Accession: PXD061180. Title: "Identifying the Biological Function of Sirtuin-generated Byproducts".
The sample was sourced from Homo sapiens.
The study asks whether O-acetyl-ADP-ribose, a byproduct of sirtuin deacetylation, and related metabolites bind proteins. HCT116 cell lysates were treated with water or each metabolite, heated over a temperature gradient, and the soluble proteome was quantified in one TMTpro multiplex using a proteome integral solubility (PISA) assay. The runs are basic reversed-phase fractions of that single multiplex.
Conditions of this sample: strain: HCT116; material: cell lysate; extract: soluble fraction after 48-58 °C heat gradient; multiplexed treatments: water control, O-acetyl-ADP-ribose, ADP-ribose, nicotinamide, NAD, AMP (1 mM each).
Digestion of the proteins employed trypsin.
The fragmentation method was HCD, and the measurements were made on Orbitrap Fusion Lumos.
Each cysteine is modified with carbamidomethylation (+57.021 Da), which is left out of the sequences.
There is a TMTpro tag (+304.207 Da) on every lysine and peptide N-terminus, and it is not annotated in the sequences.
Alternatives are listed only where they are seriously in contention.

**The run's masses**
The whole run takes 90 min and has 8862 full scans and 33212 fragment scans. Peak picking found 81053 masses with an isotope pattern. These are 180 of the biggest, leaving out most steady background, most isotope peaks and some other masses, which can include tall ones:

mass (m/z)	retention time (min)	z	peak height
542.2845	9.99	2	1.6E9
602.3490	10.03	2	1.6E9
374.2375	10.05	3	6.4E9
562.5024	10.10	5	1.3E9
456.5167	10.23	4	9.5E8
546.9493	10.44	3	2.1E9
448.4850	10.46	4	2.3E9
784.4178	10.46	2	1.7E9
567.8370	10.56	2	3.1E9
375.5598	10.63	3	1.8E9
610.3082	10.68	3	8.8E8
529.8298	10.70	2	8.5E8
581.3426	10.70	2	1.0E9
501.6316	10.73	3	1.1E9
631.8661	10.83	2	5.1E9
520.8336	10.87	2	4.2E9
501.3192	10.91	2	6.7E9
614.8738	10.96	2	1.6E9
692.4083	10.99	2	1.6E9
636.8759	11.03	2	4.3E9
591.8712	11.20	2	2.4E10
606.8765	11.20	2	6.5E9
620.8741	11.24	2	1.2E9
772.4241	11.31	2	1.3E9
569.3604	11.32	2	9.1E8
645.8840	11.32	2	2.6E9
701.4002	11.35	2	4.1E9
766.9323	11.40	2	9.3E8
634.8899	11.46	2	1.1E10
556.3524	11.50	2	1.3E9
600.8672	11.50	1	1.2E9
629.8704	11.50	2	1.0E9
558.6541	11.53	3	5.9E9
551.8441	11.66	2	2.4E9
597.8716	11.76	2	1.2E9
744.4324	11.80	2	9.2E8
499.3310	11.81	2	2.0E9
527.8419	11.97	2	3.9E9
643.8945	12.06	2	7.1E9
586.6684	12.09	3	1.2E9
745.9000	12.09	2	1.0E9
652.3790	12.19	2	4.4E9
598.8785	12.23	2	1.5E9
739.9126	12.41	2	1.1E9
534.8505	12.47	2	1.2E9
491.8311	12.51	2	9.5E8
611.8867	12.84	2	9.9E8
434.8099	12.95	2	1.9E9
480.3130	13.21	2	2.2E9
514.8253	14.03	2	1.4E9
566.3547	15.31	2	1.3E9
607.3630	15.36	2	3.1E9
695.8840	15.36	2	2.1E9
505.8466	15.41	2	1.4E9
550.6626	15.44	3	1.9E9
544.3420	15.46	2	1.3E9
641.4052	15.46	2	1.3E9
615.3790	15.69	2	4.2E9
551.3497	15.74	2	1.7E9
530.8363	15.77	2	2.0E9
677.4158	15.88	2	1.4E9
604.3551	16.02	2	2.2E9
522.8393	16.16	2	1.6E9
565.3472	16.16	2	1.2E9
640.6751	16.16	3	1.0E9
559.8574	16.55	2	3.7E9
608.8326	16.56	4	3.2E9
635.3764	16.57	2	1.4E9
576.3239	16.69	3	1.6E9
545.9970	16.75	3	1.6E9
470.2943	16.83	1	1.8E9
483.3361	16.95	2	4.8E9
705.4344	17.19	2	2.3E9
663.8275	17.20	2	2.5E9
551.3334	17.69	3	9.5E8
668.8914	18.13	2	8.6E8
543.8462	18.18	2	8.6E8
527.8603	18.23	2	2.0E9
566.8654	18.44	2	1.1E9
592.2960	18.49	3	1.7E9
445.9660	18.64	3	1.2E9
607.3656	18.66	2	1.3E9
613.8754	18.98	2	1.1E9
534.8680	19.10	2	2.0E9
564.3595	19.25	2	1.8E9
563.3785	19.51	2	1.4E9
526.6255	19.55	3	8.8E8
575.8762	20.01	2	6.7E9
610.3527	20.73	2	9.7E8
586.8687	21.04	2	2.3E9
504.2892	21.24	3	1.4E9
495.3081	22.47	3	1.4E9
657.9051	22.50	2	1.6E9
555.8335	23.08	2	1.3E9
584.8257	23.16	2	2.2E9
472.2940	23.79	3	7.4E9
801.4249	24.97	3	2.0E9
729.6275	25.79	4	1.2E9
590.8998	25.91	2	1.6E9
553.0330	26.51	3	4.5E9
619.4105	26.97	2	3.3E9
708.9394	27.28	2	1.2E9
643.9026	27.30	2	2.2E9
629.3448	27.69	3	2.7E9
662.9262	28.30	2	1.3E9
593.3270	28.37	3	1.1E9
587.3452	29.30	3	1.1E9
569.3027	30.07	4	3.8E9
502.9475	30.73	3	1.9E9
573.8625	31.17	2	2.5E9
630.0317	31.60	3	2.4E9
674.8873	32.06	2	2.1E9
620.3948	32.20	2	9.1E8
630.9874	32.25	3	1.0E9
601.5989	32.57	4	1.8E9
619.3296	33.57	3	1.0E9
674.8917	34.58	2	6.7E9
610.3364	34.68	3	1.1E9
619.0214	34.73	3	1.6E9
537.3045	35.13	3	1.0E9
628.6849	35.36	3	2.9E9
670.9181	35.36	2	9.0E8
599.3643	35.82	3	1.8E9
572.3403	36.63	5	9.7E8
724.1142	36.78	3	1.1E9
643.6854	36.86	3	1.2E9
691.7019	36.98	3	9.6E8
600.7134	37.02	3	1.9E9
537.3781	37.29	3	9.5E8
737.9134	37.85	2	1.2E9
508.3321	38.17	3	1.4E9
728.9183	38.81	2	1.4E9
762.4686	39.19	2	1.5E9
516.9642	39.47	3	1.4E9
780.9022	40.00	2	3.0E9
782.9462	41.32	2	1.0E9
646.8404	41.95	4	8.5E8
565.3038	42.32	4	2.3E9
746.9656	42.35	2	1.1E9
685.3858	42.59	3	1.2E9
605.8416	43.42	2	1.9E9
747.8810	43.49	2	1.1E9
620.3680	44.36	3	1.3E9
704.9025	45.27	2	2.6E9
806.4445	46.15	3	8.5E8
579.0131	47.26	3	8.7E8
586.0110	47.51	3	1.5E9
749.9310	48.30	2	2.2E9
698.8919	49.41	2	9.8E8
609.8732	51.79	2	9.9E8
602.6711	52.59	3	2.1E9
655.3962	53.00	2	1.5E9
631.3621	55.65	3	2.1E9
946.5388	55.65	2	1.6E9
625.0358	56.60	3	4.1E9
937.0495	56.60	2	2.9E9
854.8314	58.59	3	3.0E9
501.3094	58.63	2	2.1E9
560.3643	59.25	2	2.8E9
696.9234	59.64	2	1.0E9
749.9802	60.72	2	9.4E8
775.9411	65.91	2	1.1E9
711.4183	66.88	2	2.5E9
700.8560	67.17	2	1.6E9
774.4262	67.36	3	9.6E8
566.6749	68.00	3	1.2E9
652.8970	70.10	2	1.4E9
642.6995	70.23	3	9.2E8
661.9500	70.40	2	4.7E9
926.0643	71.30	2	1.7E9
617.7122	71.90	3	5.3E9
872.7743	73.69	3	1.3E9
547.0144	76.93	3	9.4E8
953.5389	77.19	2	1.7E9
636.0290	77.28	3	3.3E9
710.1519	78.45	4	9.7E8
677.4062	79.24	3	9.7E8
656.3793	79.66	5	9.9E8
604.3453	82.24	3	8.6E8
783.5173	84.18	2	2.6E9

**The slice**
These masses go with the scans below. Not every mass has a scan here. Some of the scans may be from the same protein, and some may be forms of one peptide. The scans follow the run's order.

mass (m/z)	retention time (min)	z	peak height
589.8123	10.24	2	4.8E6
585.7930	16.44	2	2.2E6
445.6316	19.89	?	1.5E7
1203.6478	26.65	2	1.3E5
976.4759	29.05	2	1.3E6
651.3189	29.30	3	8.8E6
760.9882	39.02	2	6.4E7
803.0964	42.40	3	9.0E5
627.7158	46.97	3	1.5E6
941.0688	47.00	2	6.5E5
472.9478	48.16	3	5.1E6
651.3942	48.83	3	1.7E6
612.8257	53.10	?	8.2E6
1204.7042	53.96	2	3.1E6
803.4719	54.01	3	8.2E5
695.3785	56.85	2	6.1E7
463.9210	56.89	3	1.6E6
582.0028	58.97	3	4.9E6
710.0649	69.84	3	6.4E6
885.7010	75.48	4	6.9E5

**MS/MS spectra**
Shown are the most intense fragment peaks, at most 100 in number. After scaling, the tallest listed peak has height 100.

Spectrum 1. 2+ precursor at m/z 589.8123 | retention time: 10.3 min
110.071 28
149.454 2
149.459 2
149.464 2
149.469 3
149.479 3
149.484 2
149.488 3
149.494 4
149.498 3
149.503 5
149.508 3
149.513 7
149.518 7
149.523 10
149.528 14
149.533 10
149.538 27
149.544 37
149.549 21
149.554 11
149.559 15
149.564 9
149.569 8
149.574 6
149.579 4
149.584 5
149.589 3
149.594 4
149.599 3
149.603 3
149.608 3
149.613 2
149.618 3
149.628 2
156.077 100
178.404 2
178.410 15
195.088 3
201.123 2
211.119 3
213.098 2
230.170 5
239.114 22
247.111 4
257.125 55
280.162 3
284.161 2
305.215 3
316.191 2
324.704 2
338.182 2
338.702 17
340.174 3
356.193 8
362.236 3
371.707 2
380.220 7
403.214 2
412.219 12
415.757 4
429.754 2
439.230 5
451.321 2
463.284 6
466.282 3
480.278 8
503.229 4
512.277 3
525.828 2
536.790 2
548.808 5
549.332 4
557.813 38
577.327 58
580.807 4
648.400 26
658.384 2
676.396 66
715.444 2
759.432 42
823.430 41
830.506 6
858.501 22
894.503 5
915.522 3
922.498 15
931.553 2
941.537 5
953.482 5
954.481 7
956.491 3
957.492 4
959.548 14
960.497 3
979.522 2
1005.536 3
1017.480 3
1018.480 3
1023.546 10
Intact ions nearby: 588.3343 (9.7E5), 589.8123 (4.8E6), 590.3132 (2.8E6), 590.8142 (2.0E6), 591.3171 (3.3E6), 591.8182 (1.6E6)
Peak annotations: 156.08 is y1+ +H; 257.13 is y2+ +T; 356.19 is y3+ +V; 503.23 is y4+ +M(ox); 362.24 is b1+ +G; 463.28 is b2+ +T; 577.33 is b3+ +N; 676.40 is b4+ +V; 823.43 is b5+ +M(ox); 922.50 is b6+ +V; 1023.55 is b7+ +T; 239.11 is y2-H2O+; 338.18 is y3-H2O+; 439.23 is y4-CH4SO+; 658.38 is b4-H2O+; 759.43 is b5-CH4SO+; 858.50 is b6-CH4SO+; 959.55 is b7-CH4SO+; 1005.54 is b7-H2O+; 549.33 is a3+; 648.40 is a4+; 894.50 is a6+; 557.81 is p-CH4SO++; 580.81 is p-H2O++; 201.12 is int. VT; 247.11 is int. VM(ox); 110.07 is Imm-H; 305.22 is tag ion
Likeliest peptide: GTNVM(ox)VTH, probability 0.99

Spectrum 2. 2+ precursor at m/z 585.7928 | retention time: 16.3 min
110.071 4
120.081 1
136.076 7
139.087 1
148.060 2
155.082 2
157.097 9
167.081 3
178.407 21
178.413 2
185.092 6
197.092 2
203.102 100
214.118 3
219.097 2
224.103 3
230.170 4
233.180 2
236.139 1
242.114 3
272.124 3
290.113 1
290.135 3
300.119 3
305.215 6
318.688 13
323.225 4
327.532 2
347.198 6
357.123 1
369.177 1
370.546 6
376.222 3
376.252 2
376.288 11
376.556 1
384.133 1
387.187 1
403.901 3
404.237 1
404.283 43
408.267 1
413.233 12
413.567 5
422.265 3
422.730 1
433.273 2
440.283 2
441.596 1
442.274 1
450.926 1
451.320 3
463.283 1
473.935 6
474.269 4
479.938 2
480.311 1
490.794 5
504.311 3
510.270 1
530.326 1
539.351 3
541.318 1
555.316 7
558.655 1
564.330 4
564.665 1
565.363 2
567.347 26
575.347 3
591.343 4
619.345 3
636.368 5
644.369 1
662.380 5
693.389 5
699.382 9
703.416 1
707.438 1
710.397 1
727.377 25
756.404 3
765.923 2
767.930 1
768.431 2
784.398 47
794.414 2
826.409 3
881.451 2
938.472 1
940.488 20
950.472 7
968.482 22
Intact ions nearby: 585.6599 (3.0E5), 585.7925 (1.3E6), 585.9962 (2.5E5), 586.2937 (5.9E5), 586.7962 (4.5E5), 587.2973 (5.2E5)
Peak annotations: 203.10 is y2+ +PS; 290.14 is y3+ +S; 387.19 is y4+ +P; 404.28 is b1+ +V; 567.35 is b2+ +Y; 727.38 is b3+ +C; 784.40 is b4+ +G; 881.45 is b5+ +P; 968.48 is b6+ +S; 185.09 is y2-H2O+; 272.12 is y3-H2O+; 369.18 is y4-H2O+; 950.47 is b6-H2O+; 376.29 is a1+; 539.35 is a2+; 699.38 is a3+; 756.40 is a4+; 940.49 is a6+; 155.08 is int. GP; 224.10 is int. GPS-H2O; 242.11 is int. GPS; 136.08 is Imm-Y; 305.22 is tag ion
Likeliest peptide: VYCGPSPS, probability 0.99

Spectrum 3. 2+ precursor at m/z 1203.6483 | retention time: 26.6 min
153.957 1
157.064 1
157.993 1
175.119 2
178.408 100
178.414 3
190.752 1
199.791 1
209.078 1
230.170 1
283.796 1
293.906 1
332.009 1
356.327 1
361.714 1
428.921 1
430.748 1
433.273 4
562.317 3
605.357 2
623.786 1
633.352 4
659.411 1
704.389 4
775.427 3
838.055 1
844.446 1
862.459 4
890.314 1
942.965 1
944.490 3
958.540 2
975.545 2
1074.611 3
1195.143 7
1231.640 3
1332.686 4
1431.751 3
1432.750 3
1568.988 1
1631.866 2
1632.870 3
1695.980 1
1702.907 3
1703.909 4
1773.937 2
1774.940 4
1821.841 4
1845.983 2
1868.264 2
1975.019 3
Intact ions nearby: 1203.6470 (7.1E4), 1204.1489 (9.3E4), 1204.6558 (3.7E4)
Peak annotations: 175.12 is y1+ +R; 944.49 is y9+; 1231.64 is y12+ +STV; 1332.69 is y13+ +T; 1431.75 is y14+ +V; 1631.87 is y16+ +SL; 1702.91 is y17+ +A; 1773.94 is y18+ +A; 433.27 is b1+ +Q; 562.32 is b2+ +E; 633.35 is b3+ +A; 704.39 is b4+ +A; 775.43 is b5+ +A; 862.46 is b6+ +S; 975.55 is b7+ +L; 1074.61 is b8+ +V; 844.45 is b6-H2O+; 605.36 is a3+; 1195.14 is p-NH3++; 1432.75 is y14+ M+1; 1632.87 is y16+ M+1; 1703.91 is y17+ M+1
Likeliest peptide: QEAAASLVTSTVGQQNGSVVR, probability 0.99

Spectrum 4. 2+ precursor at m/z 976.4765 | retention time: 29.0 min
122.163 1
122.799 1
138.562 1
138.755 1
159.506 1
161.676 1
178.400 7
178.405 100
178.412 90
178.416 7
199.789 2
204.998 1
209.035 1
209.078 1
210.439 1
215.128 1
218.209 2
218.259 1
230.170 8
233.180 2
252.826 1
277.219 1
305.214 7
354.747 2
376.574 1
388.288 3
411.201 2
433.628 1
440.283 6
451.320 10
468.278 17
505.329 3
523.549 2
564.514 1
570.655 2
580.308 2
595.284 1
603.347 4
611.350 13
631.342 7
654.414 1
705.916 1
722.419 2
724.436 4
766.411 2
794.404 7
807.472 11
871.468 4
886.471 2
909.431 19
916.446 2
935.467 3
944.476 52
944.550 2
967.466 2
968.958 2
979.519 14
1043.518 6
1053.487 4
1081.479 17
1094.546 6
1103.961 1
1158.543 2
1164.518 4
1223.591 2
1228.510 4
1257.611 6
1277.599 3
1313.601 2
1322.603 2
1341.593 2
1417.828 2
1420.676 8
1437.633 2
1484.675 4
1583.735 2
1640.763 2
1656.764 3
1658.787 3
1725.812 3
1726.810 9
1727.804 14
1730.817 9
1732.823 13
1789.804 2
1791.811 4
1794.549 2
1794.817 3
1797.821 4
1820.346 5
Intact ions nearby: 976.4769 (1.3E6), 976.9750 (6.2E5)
Peak annotations: 451.32 is y1+ +K; 611.35 is y2+ +C; 724.44 is y3+ +I; 871.47 is y4+ +M(ox); 1043.52 is y6+ +GD; 1158.54 is y7+ +D; 1484.68 is y9+ +YY; 468.28 is b1+ +Y; 631.34 is b2+ +Y; 794.40 is b3+ +Y; 909.43 is b4+ +D; 1081.48 is b6+ +GD; 1228.51 is b7+ +M(ox); 1341.59 is b8+ +I; 807.47 is y4-CH4SO+; 979.52 is y6-CH4SO+; 1094.55 is y7-CH4SO+; 1257.61 is y8-CH4SO+; 1420.68 is y9-CH4SO+; 1164.52 is b7-CH4SO+; 1277.60 is b8-CH4SO+; 1437.63 is b9-CH4SO+; 440.28 is a1+; 603.35 is a2+; 766.41 is a3+; 1053.49 is a6+; 1313.60 is a8+; 944.48 is p-CH4SO++; 967.47 is p-H2O++; 305.21 is tag ion
Likeliest peptide: YYYDGDM(ox)ICK, probability 0.99

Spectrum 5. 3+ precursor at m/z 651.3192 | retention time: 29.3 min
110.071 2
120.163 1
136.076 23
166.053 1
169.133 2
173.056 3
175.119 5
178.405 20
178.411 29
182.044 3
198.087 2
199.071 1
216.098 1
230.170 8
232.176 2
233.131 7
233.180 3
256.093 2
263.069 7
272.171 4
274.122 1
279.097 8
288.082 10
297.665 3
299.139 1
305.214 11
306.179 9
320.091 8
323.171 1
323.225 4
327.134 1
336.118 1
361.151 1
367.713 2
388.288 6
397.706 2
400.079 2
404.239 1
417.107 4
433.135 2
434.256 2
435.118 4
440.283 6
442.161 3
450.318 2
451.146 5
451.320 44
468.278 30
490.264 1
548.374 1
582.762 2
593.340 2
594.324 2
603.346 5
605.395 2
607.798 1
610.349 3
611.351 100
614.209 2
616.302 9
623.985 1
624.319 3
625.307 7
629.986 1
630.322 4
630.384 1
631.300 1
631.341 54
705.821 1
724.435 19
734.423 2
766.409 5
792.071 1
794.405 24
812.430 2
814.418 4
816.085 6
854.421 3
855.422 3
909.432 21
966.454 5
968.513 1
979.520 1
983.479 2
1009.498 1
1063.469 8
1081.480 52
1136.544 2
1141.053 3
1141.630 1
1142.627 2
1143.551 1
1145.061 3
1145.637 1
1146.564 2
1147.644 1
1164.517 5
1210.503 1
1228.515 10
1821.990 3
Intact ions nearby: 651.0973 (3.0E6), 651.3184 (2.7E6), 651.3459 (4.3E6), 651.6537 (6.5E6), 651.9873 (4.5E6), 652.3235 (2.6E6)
The same neutral mass as scan 4, at another charge and at about the same time. Shared peaks include scan 4's b2+, b3+, b4+, b6+, b7+, y1+, y2+ and y3+.
Peak annotations: 451.32 is y1+ +K; 611.35 is y2+ +C; 306.18 is y2++; 724.44 is y3+ +I; 468.28 is b1+ +Y; 631.34 is b2+ +Y; 794.41 is b3+ +Y; 909.43 is b4+ +D; 966.45 is b5+ +G; 1081.48 is b6+ +D; 1228.52 is b7+ +M(ox); 593.34 is y2-H2O+; 594.32 is y2-NH3+; 297.67 is y2-NH3++; 979.52 is y6-CH4SO+; 1063.47 is b6-H2O+; 1164.52 is b7-CH4SO+; 1210.50 is b7-H2O+; 440.28 is a1+; 603.35 is a2+; 766.41 is a3+; 629.99 is p-CH4SO+++; 173.06 is int. DG; 263.07 is int. DM(ox); 274.12 is int. IC; 279.10 is int. YD; 288.08 is int. DGD; 299.14 is int. YY-CO; 320.09 is int. GDM(ox); 327.13 is int. YY; 336.12 is int. YDG; 435.12 is int. DGDM(ox); 442.16 is int. YYD; 451.15 is int. YDGD; 136.08 is Imm-Y; 305.21 is tag ion
Likeliest peptide: YYYDGDM(ox)ICK, probability 0.99

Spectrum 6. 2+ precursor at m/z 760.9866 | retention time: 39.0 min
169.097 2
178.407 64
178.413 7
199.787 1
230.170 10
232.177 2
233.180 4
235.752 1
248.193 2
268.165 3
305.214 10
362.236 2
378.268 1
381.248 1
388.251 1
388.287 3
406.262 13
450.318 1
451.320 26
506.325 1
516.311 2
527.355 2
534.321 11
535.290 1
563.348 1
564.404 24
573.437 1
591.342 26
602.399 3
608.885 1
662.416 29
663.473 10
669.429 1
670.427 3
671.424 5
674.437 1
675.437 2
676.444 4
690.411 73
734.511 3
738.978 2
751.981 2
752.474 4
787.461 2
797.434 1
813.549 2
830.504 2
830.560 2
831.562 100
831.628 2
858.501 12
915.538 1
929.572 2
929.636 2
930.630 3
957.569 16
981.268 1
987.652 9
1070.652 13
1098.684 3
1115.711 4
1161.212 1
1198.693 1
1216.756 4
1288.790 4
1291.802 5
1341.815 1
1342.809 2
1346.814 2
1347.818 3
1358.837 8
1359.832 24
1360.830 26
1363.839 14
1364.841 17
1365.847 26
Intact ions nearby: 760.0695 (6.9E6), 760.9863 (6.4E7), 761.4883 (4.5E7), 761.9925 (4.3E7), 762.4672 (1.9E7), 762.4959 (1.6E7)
Peak annotations: 451.32 is y1+ +K; 564.40 is y2+ +L; 663.47 is y3+ +V; 734.51 is y4+ +A; 831.56 is y5+ +P; 930.63 is y6+ +V; 987.65 is y7+ +G; 1115.71 is y8+ +Q; 406.26 is b1+ +T; 534.32 is b2+ +Q; 591.34 is b3+ +G; 690.41 is b4+ +V; 787.46 is b5+ +P; 858.50 is b6+ +A; 957.57 is b7+ +V; 1070.65 is b8+ +L; 1098.68 is y8-NH3+; 516.31 is b2-H2O+; 378.27 is a1+; 506.33 is a2+; 563.35 is a3+; 662.42 is a4+; 830.50 is a6+; 929.57 is a7+; 751.98 is p-H2O++; 752.47 is p-NH3++; 169.10 is int. PA; 268.17 is int. VPA; 381.25 is int. PAVL; 305.21 is tag ion
Likeliest peptide: TQGVPAVLK, probability 0.99

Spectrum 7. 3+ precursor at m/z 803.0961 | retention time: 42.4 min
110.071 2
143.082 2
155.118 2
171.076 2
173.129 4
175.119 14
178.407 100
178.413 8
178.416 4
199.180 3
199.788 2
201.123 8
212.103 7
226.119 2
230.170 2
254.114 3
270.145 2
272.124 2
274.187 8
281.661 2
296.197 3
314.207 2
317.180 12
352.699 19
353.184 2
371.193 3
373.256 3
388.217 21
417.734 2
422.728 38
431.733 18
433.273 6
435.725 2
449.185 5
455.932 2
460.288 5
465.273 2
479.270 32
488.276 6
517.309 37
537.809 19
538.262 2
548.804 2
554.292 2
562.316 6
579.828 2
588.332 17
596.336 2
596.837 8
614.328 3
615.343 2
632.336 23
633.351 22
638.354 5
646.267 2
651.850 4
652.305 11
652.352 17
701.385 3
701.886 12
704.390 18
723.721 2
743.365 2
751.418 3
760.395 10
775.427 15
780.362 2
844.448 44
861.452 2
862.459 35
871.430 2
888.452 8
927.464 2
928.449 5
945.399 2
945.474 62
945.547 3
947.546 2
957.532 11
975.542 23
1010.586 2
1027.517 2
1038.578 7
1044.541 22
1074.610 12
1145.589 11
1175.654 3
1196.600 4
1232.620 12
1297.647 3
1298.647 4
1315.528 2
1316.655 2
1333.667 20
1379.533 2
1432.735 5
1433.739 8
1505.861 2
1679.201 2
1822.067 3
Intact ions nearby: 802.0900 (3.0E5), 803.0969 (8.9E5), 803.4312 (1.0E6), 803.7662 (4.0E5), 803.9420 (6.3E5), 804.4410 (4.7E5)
Against scan 3, this peptide measures about 0.98 Da heavier. The peaks in common include scan 3's b2+, b3+, b4+, b5+, b6+, b7+, b8+ and y1+. Shifted by that mass: that scan's y9+ to 945.47, y12+ to 1232.62, y13+ to 1333.67, y14+ to 1432.74.
Peak annotations: 175.12 is y1+ +R; 274.19 is y2+ +V; 373.26 is y3+ +V; 460.29 is y4+ +S; 517.31 is y5+ +G; 632.34 is y6+ +N(deam); 760.40 is y7+ +Q; 888.45 is y8+ +Q; 945.47 is y9+ +G; 1044.54 is y10+ +V; 1145.59 is y11+ +T; 1232.62 is y12+ +S; 1333.67 is y13+ +T; 1432.74 is y14+ +V; 433.27 is b1+ +Q; 562.32 is b2+ +E; 633.35 is b3+ +A; 704.39 is b4+ +A; 775.43 is b5+ +A; 862.46 is b6+ +S; 975.54 is b7+ +L; 1074.61 is b8+ +V; 1175.65 is b9+ +T; 614.33 is y6-H2O+; 743.37 is y7-NH3+; 871.43 is y8-NH3+; 435.73 is y8-H2O++; 927.46 is y9-H2O+; 928.45 is y9-NH3+; 1027.52 is y10-NH3+; 1316.66 is y13-NH3+; 615.34 is b3-H2O+; 844.45 is b6-H2O+; 957.53 is b7-H2O+; 947.55 is a7+; 143.08 is int. AA; 173.13 is int. SL-CO; 201.12 is int. SL; 254.11 is int. EAA-H2O; 272.12 is int. EAA; 296.20 is int. LVT-H2O; 314.21 is int. LVT; 1433.74 is y14+ M+1
Likeliest peptide: QEAAASLVTSTVGQQN(deam)GSVVR, probability 0.99

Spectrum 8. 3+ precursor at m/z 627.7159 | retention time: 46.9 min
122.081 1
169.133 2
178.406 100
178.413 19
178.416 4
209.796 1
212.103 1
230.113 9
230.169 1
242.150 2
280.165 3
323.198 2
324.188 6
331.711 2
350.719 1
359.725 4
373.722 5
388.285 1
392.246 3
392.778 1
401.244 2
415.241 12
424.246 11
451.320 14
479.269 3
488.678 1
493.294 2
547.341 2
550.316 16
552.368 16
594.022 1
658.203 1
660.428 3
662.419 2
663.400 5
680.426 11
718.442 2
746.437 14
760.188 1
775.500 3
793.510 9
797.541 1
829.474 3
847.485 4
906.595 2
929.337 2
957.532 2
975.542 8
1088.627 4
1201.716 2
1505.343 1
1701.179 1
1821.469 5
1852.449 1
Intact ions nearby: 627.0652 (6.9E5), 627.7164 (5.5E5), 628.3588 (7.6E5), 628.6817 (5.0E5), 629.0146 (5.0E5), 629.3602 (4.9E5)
Peak annotations: 451.32 is y1+ +K; 552.37 is y2+ +T; 680.43 is y3+ +Q; 793.51 is y4+ +I; 906.60 is y5+ +I; 392.25 is b1+ +S; 493.29 is b2+ +T; 550.32 is b3+ +G; 746.44 is b5+ +PV; 847.49 is b6+ +T; 975.54 is b7+ +Q; 1088.63 is b8+ +I; 1201.72 is b9+ +I; 662.42 is y3-H2O+; 663.40 is y3-NH3+; 331.71 is y3-H2O++; 775.50 is y4-H2O+; 829.47 is b6-H2O+; 957.53 is b7-H2O+; 718.44 is a5+
Likeliest peptide: STGPVTQIIQTK, probability 0.99

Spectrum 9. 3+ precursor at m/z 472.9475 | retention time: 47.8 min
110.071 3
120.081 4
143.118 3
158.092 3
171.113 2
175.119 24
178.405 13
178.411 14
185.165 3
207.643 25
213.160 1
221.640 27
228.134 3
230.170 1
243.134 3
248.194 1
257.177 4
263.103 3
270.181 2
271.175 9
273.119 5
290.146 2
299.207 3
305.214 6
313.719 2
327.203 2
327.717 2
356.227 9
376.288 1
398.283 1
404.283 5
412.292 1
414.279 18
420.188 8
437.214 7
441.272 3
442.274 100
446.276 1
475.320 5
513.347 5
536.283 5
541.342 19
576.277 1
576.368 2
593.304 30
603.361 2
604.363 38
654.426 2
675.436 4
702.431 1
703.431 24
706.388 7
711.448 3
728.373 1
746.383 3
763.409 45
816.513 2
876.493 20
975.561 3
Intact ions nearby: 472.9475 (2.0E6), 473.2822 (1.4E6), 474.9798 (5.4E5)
Peak annotations: 175.12 is y1+ +R; 290.15 is y2+ +D; 437.21 is y3+ +F; 536.28 is y4+ +V; 593.30 is y5+ +G; 706.39 is y6+ +L; 763.41 is y7+ +G; 876.49 is y8+ +L; 975.56 is y9+ +V; 442.27 is b1+ +H; 221.64 is b1++; 541.34 is b2+ +V; 271.18 is b2++; 654.43 is b3+ +L; 327.72 is b3++; 711.45 is b4+ +G; 356.23 is b4++; 158.09 is y1-NH3+; 273.12 is y2-NH3+; 420.19 is y3-NH3+; 576.28 is y5-NH3+; 746.38 is y7-NH3+; 414.28 is a1+; 513.35 is a2+; 143.12 is int. LG-CO; 171.11 is int. LG; 185.17 is int. VL-CO; 213.16 is int. VL; 228.13 is int. GLG; 263.10 is int. FD; 270.18 is int. VLG; 327.20 is int. GLGV; 110.07 is Imm-H; 120.08 is Imm-F; 305.21 is tag ion
Likeliest peptide: HVLGLGVFDR, probability 0.99

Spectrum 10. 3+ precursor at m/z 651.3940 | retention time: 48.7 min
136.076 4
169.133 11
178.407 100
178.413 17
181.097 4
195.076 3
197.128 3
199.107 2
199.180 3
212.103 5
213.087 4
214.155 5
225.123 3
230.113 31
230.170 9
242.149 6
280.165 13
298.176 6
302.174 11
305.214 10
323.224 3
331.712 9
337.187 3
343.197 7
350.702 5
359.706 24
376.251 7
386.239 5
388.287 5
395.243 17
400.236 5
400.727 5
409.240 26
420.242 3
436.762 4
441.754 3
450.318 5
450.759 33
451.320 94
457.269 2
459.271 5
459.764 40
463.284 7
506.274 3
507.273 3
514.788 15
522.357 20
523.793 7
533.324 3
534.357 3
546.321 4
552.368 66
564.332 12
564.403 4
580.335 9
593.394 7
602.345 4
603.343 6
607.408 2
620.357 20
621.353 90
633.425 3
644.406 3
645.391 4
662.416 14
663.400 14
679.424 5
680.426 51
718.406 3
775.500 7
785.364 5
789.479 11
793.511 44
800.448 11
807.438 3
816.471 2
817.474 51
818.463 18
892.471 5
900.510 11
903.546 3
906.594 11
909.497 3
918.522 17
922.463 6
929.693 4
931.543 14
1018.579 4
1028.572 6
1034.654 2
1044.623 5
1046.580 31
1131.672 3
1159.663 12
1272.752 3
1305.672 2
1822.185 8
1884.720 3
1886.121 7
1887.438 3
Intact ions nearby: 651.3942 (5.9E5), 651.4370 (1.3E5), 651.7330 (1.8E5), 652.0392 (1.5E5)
Against scan 8, the neutral mass is about 71.03 Da heavier. The peaks in common include scan 8's y1+, y2+, y3+, y4+ and y5+. Shifted by that mass: that scan's b1+ to 463.28 (b2+ here), b2+ to 564.33 (b3+ here), b3+ to 621.35 (b4+ here), b5+ to 817.47 (b6+ here), b6+ to 918.52 (b7+ here).
Peak annotations: 451.32 is y1+ +K; 552.37 is y2+ +T; 680.43 is y3+ +Q; 793.51 is y4+ +I; 906.59 is y5+ +I; 1034.65 is y6+ +Q; 376.25 is b1+ +A; 463.28 is b2+ +S; 564.33 is b3+ +T; 621.35 is b4+ +G; 718.41 is b5+ +P; 817.47 is b6+ +V; 918.52 is b7+ +T; 1046.58 is b8+ +Q; 1159.66 is b9+ +I; 1272.75 is b10+ +I; 534.36 is y2-H2O+; 662.42 is y3-H2O+; 663.40 is y3-NH3+; 331.71 is y3-H2O++; 775.50 is y4-H2O+; 546.32 is b3-H2O+; 603.34 is b4-H2O+; 900.51 is b7-H2O+; 1028.57 is b8-H2O+; 789.48 is a6+; 1018.58 is a8+; 1131.67 is a9+; 645.39 is p-H2O+++; 169.13 is int. PV-CO; 197.13 is int. PV; 212.10 is int. TQ-H2O; 214.16 is int. QI-CO; 230.11 is int. TQ; 242.15 is int. QI; 280.17 is int. PVT-H2O; 298.18 is int. PVT; 343.20 is int. TQI; 305.21 is tag ion
Likeliest peptide: ASTGPVTQIIQTK, probability 0.99

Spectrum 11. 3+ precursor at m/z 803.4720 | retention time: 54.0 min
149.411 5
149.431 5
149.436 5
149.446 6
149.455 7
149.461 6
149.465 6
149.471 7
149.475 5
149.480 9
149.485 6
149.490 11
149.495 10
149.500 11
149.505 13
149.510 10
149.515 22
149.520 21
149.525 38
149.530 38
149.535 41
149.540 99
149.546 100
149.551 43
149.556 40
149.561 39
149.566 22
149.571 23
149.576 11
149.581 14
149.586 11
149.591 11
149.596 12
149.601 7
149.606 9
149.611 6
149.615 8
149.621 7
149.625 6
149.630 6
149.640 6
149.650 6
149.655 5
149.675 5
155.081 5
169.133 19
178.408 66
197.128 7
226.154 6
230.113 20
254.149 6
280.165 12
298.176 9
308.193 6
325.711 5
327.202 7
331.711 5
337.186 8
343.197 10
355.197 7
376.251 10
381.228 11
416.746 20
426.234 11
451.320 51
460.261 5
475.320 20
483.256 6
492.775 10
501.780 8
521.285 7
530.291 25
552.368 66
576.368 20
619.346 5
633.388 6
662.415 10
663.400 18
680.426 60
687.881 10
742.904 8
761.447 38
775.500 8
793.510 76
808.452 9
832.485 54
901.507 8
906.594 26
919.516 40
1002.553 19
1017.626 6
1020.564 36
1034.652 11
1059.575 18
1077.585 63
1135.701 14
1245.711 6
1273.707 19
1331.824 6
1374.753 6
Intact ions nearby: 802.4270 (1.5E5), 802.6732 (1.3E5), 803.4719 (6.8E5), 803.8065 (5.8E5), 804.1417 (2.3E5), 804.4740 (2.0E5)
Against scan 10, the neutral mass is about 456.23 Da heavier. Recurring here: that scan's b1+, y1+, y2+, y3+, y4+, y5+ and y6+. Shifted by that mass: that scan's b2+ to 919.52 (b7+ here), b3+ to 1020.56 (b8+ here), b4+ to 1077.59 (b9+ here), b6+ to 1273.71 (b11+ here), b7+ to 1374.75 (b12+ here).
Peak annotations: 451.32 is y1+ +K; 552.37 is y2+ +T; 680.43 is y3+ +Q; 793.51 is y4+ +I; 906.59 is y5+ +I; 1034.65 is y6+ +Q; 1135.70 is y7+ +T; 1331.82 is y9+ +PV; 376.25 is b1+ +A; 475.32 is b2+ +V; 576.37 is b3+ +T; 633.39 is b4+ +G; 761.45 is b5+ +Q; 832.49 is b6+ +A; 919.52 is b7+ +S; 1020.56 is b8+ +T; 1077.59 is b9+ +G; 1273.71 is b11+ +PV; 1374.75 is b12+ +T; 662.42 is y3-H2O+; 663.40 is y3-NH3+; 331.71 is y3-H2O++; 775.50 is y4-H2O+; 1017.63 is y6-NH3+; 901.51 is b7-H2O+; 1002.55 is b8-H2O+; 1059.58 is b9-H2O+; 1245.71 is a11+; 254.15 is int. GPV; 280.17 is int. PVT-H2O; 298.18 is int. PVT; 343.20 is int. TQI; 355.20 is int. TGPV; 426.23 is int. PVTQ
Likeliest peptide: AVTGQASTGPVTQIIQTK, probability 0.99

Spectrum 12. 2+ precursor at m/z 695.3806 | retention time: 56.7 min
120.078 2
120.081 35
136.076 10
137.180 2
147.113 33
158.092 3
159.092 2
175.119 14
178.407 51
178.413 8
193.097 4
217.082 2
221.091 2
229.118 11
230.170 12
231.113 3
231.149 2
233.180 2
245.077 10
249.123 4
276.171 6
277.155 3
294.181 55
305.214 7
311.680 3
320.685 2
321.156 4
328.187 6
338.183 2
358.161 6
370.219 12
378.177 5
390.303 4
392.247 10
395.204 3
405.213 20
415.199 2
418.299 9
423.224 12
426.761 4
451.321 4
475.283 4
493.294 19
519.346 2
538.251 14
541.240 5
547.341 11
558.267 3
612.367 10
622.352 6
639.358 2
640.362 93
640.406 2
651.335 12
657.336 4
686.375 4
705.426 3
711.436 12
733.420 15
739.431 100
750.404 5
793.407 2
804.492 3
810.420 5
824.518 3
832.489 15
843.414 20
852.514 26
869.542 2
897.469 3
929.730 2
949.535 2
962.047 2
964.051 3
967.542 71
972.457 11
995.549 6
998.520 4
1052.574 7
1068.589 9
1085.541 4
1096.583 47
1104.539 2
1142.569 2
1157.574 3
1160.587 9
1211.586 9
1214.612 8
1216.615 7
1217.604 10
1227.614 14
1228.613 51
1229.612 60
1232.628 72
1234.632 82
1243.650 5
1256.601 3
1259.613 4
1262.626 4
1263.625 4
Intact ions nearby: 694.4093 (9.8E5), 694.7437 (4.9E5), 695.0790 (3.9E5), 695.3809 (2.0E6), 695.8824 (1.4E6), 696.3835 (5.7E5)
Peak annotations: 175.12 is y1+ +R; 338.18 is y2+ +Y; 395.20 is y3+ +G; 558.27 is y4+ +Y; 657.34 is y5+ +V; 843.41 is y6+ +W; 972.46 is y7+ +E; 418.30 is b1+ +L; 547.34 is b2+ +E; 733.42 is b3+ +W; 832.49 is b4+ +V; 995.55 is b5+ +Y; 1052.57 is b6+ +G; 158.09 is y1-NH3+; 321.16 is y2-NH3+; 378.18 is y3-NH3+; 541.24 is y4-NH3+; 390.30 is a1+; 519.35 is a2+; 705.43 is a3+; 804.49 is a4+; 686.38 is p-H2O++; 136.08 is Imm-Y; 159.09 is Imm-W; 305.21 is tag ion
Likeliest peptide: LEWVYGYR, probability 0.90

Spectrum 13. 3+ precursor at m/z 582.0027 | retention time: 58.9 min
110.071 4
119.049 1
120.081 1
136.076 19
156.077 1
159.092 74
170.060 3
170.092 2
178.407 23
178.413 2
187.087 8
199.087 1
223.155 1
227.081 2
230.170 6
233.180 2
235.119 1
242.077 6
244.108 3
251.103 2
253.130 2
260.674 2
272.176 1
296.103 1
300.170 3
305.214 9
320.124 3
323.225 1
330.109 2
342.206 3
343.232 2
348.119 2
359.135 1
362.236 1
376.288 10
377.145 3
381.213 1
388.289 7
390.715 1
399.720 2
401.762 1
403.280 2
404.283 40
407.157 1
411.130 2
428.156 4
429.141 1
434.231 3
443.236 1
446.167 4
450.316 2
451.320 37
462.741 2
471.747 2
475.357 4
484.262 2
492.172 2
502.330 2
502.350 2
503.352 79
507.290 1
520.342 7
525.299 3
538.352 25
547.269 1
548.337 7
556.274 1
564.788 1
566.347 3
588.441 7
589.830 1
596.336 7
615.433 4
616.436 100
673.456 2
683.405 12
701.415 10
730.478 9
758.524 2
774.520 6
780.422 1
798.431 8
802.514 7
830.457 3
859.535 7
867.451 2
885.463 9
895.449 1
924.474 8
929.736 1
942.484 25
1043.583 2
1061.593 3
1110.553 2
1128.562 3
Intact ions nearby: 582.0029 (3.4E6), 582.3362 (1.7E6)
Peak annotations: 451.32 is y1+ +K; 538.35 is y2+ +S; 701.42 is y3+ +Y; 798.43 is y4+ +D(-h2o); 399.72 is y4++; 885.46 is y5+ +S; 443.24 is y5++; 942.48 is y6+ +G; 471.75 is y6++; 1128.56 is y7+ +W; 564.79 is y7++; 404.28 is b1+ +V; 503.35 is b2+ +V; 616.44 is b3+ +L; 802.51 is b4+ +W; 859.54 is b5+ +G; 1043.58 is b7+ +SD(-h2o); 520.34 is y2-H2O+; 260.67 is y2-H2O++; 683.41 is y3-H2O+; 342.21 is y3-H2O++; 780.42 is y4-H2O+; 390.72 is y4-H2O++; 867.45 is y5-H2O+; 434.23 is y5-H2O++; 924.47 is y6-H2O+; 462.74 is y6-H2O++; 1110.55 is y7-H2O+; 556.27 is y7-NH3++; 376.29 is a1+; 475.36 is a2+; 588.44 is a3+; 774.52 is a4+; 242.08 is int. GSD(-h2o); 244.11 is int. WG; 251.10 is int. YS; 272.18 is int. LW-CO; 300.17 is int. LW; 330.11 is int. SD(-h2o)Y-H2O; 348.12 is int. SD(-h2o)Y; 428.16 is int. WGSD(-h2o); 136.08 is Imm-Y; 159.09 is Imm-W; 305.21 is tag ion
Likeliest peptide: VVLWGSD(-h2o)YSK, probability 0.45; or VVLWGSDYS(-h2o)K, probability 0.40; or other, probability 0.15

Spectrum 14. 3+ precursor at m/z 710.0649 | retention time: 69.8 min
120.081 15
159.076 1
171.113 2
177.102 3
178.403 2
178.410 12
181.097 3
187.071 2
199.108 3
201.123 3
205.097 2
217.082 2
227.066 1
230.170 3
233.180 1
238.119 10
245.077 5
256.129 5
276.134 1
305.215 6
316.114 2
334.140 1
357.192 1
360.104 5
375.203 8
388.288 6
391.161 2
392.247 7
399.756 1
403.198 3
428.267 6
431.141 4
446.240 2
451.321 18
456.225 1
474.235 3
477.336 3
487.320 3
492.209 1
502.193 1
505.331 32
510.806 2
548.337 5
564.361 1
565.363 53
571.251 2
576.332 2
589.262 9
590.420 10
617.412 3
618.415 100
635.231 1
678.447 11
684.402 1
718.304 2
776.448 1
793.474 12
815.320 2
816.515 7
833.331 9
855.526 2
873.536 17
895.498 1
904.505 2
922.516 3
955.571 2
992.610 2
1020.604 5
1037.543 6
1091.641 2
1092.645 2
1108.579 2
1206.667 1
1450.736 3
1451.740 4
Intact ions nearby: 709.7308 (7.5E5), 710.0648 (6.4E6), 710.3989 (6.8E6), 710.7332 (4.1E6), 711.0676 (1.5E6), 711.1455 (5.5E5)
Peak annotations: -
Likeliest peptide: unknown

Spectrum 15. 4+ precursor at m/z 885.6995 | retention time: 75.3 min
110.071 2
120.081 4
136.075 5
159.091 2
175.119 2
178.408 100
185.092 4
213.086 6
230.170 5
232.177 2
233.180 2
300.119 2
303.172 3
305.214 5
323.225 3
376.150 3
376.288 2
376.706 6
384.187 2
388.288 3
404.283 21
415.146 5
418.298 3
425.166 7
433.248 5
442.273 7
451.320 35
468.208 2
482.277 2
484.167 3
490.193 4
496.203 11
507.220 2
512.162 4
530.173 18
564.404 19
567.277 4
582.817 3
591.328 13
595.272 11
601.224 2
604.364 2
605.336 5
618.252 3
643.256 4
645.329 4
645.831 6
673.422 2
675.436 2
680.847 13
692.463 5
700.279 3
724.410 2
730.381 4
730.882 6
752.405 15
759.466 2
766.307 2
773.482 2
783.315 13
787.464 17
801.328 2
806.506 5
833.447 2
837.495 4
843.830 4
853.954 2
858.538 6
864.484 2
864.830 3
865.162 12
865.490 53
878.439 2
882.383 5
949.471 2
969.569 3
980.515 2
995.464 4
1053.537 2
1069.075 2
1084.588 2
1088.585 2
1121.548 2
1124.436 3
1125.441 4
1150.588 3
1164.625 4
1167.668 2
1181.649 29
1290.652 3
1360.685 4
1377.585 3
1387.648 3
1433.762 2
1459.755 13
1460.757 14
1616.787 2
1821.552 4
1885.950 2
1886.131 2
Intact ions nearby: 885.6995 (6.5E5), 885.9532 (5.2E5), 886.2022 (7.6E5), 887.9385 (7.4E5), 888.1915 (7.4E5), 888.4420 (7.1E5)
Peak annotations: 451.32 is y1+ +K; 564.40 is y2+ +L; 692.46 is y3+ +Q; 806.51 is y4+ +N; 969.57 is y5+ +Y; 1084.59 is y6+ +D; 1181.65 is y7+ +P; 591.33 is y7++; 442.27 is b1+ +H; 605.34 is b2+ +Y; 303.17 is b2++; 752.41 is b3+ +F; 376.71 is b3++; 865.49 is b4+ +L; 433.25 is b4++; 645.33 is b8++; 1360.69 is b9+ +A; 680.85 is b9++; 1459.76 is b10+ +V; 730.38 is b10++; 675.44 is y3-NH3+; 1164.63 is y7-NH3+; 582.82 is y7-NH3++; 724.41 is a3+; 837.50 is a4+; 300.12 is int. PSD; 376.15 is int. PDY; 415.15 is int. PSDD; 425.17 is int. PPDD; 490.19 is int. PDYN; 496.20 is int. PPDDA; 530.17 is int. PSDDD; 595.27 is int. PPDDAV; 618.25 is int. PDYNQ; 643.26 is int. PSDDDL; 110.07 is Imm-H; 120.08 is Imm-F; 136.08 is Imm-Y; 305.21 is tag ion; 730.88 is b10++ M+1; 1460.76 is b10+ M+1
Likeliest peptide: HYFLPPDDAVPSDDDLGTVPDYNQLK, probability 0.99

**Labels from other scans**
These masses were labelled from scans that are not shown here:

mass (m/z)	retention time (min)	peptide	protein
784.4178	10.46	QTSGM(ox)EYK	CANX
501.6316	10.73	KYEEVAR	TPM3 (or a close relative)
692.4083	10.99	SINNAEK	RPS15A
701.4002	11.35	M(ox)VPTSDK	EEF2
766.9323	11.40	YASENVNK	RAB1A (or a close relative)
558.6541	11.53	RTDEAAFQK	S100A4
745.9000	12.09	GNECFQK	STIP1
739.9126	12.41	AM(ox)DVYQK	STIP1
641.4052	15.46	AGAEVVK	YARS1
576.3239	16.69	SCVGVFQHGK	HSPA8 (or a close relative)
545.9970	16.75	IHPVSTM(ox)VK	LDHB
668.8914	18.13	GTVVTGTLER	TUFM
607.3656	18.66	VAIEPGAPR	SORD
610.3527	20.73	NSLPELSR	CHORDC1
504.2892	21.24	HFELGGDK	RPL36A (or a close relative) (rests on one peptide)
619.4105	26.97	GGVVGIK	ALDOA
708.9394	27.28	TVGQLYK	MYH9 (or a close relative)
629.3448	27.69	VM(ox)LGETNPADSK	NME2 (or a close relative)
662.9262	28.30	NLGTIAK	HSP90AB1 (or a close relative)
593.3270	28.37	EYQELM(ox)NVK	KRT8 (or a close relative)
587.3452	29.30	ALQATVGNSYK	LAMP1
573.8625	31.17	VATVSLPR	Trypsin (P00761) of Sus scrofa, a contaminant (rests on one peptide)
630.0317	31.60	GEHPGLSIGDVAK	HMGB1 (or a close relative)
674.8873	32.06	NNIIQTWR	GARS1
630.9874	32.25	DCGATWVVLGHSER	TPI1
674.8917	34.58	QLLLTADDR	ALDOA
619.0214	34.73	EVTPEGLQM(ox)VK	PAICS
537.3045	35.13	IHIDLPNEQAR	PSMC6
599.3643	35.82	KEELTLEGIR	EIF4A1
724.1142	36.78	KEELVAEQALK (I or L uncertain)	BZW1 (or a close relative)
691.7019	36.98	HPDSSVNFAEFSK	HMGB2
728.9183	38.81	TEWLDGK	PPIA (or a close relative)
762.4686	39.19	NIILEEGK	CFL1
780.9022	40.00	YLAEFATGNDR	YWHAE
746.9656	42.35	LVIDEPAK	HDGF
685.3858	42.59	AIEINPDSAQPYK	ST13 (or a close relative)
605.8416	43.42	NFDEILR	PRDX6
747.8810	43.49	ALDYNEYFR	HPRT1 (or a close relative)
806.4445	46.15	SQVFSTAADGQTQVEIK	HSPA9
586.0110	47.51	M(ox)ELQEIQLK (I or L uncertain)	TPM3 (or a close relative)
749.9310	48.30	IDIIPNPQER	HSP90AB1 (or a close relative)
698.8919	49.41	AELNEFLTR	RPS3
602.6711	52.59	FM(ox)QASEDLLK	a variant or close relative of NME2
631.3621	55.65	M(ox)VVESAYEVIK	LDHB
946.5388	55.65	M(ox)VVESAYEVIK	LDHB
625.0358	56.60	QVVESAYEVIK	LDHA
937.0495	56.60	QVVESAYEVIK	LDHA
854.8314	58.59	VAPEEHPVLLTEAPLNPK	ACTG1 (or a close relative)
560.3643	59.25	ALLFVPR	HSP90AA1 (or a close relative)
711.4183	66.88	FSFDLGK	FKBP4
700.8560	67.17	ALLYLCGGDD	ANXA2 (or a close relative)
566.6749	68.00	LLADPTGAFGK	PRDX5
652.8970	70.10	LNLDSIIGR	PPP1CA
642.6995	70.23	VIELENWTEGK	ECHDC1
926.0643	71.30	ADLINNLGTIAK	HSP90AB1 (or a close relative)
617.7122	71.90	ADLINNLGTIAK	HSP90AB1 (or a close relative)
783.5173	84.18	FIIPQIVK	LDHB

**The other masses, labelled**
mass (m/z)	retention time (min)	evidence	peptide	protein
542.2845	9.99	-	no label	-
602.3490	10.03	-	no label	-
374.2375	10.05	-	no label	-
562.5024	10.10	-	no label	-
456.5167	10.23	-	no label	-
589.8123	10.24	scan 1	GTNVM(ox)VTH	HCFC1
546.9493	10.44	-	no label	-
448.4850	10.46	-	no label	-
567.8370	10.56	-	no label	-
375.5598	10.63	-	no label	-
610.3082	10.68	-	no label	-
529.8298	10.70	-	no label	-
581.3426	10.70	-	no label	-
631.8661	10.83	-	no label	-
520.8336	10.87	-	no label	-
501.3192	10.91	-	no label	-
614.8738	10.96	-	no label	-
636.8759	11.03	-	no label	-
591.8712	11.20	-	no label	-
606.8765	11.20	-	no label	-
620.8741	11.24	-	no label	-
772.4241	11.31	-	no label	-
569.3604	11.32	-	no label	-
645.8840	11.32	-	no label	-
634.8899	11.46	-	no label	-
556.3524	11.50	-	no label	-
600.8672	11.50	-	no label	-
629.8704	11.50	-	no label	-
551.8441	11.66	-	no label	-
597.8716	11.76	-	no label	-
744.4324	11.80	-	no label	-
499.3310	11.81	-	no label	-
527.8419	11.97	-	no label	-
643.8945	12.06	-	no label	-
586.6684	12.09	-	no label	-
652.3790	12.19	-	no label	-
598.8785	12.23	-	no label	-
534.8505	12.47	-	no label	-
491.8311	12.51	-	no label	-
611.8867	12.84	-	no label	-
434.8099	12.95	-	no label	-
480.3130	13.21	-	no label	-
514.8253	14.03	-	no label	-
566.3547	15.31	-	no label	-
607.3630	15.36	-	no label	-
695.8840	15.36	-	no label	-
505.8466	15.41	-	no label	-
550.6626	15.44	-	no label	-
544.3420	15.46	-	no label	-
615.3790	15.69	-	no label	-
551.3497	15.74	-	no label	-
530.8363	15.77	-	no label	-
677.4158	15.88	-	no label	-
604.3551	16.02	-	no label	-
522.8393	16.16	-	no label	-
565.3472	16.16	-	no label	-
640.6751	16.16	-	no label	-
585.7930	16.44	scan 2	VYCGPSPS	HCFC1
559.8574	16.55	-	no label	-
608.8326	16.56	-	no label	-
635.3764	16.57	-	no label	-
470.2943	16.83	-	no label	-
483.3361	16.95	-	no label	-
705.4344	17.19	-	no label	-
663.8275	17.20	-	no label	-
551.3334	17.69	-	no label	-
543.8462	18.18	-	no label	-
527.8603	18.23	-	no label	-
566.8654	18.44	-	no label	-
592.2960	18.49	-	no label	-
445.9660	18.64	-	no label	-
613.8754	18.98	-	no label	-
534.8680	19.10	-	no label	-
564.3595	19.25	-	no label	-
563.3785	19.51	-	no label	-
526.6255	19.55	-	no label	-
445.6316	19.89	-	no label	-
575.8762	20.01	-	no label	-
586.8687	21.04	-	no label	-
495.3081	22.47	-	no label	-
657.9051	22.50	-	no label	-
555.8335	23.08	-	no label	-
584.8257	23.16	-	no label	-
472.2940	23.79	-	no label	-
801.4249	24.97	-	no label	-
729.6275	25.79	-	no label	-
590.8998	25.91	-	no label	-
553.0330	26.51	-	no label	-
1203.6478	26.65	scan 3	QEAAASLVTSTVGQQNGSVVR	HCFC1
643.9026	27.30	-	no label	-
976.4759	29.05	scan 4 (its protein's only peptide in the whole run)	YYYDGDM(ox)ICK	GABPA (rests on one peptide)
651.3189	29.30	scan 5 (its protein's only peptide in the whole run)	YYYDGDM(ox)ICK	GABPA (rests on one peptide)
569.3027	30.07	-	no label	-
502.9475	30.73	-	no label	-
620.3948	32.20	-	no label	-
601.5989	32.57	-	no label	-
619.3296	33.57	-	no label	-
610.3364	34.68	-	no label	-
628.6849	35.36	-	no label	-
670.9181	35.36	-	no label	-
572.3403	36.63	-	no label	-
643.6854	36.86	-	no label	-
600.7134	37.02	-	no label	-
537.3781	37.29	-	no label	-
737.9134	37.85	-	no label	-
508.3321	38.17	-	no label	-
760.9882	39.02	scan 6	TQGVPAVLK	HCFC1
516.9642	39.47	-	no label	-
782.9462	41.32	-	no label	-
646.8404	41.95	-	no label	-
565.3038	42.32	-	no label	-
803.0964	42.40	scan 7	QEAAASLVTSTVGQQN(deam)GSVVR	HCFC1
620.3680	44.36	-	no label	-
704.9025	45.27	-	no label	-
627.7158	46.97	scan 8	STGPVTQIIQTK	HCFC1
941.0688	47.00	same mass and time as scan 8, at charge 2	STGPVTQIIQTK	HCFC1
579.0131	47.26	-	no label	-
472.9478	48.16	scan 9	HVLGLGVFDR	EML2
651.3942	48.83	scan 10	ASTGPVTQIIQTK	HCFC1
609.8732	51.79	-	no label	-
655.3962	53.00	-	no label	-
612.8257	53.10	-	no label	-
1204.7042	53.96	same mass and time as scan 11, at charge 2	AVTGQASTGPVTQIIQTK	HCFC1
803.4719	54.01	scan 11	AVTGQASTGPVTQIIQTK	HCFC1
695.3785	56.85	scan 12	LEWVYGYR	EML2 (or a close relative)
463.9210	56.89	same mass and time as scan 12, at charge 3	LEWVYGYR	EML2 (or a close relative)
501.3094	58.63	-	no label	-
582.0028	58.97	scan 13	VVLWGSD(-h2o)YSK (site uncertain)	EML2
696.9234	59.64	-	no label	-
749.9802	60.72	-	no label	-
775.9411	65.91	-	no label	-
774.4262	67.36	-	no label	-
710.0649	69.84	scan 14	no label	-
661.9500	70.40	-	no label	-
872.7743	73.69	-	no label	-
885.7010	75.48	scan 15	HYFLPPDDAVPSDDDLGTVPDYNQLK	HCFC1
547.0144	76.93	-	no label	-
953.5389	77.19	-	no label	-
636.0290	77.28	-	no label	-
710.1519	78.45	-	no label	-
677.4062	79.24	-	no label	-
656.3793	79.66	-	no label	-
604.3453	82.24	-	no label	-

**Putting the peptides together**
- Scans 1, 2, 3, 6, 7, 8, 10, 11 and 15: 8 peptides of Host cell factor 1 (HCFC1, P51610). These scans cover residues 480-488, 696-713, 1053-1073, 1820-1852 and 1951-1958 of its 2035 residues.
- Scans 9, 12 and 13: 3 peptides of Echinoderm microtubule-associated protein-like 2 (EML2, O95834). These scans cover residues 57-64, 151-160 and 318-327 of its 649 residues. 1 of the peptides could also come from a close relative.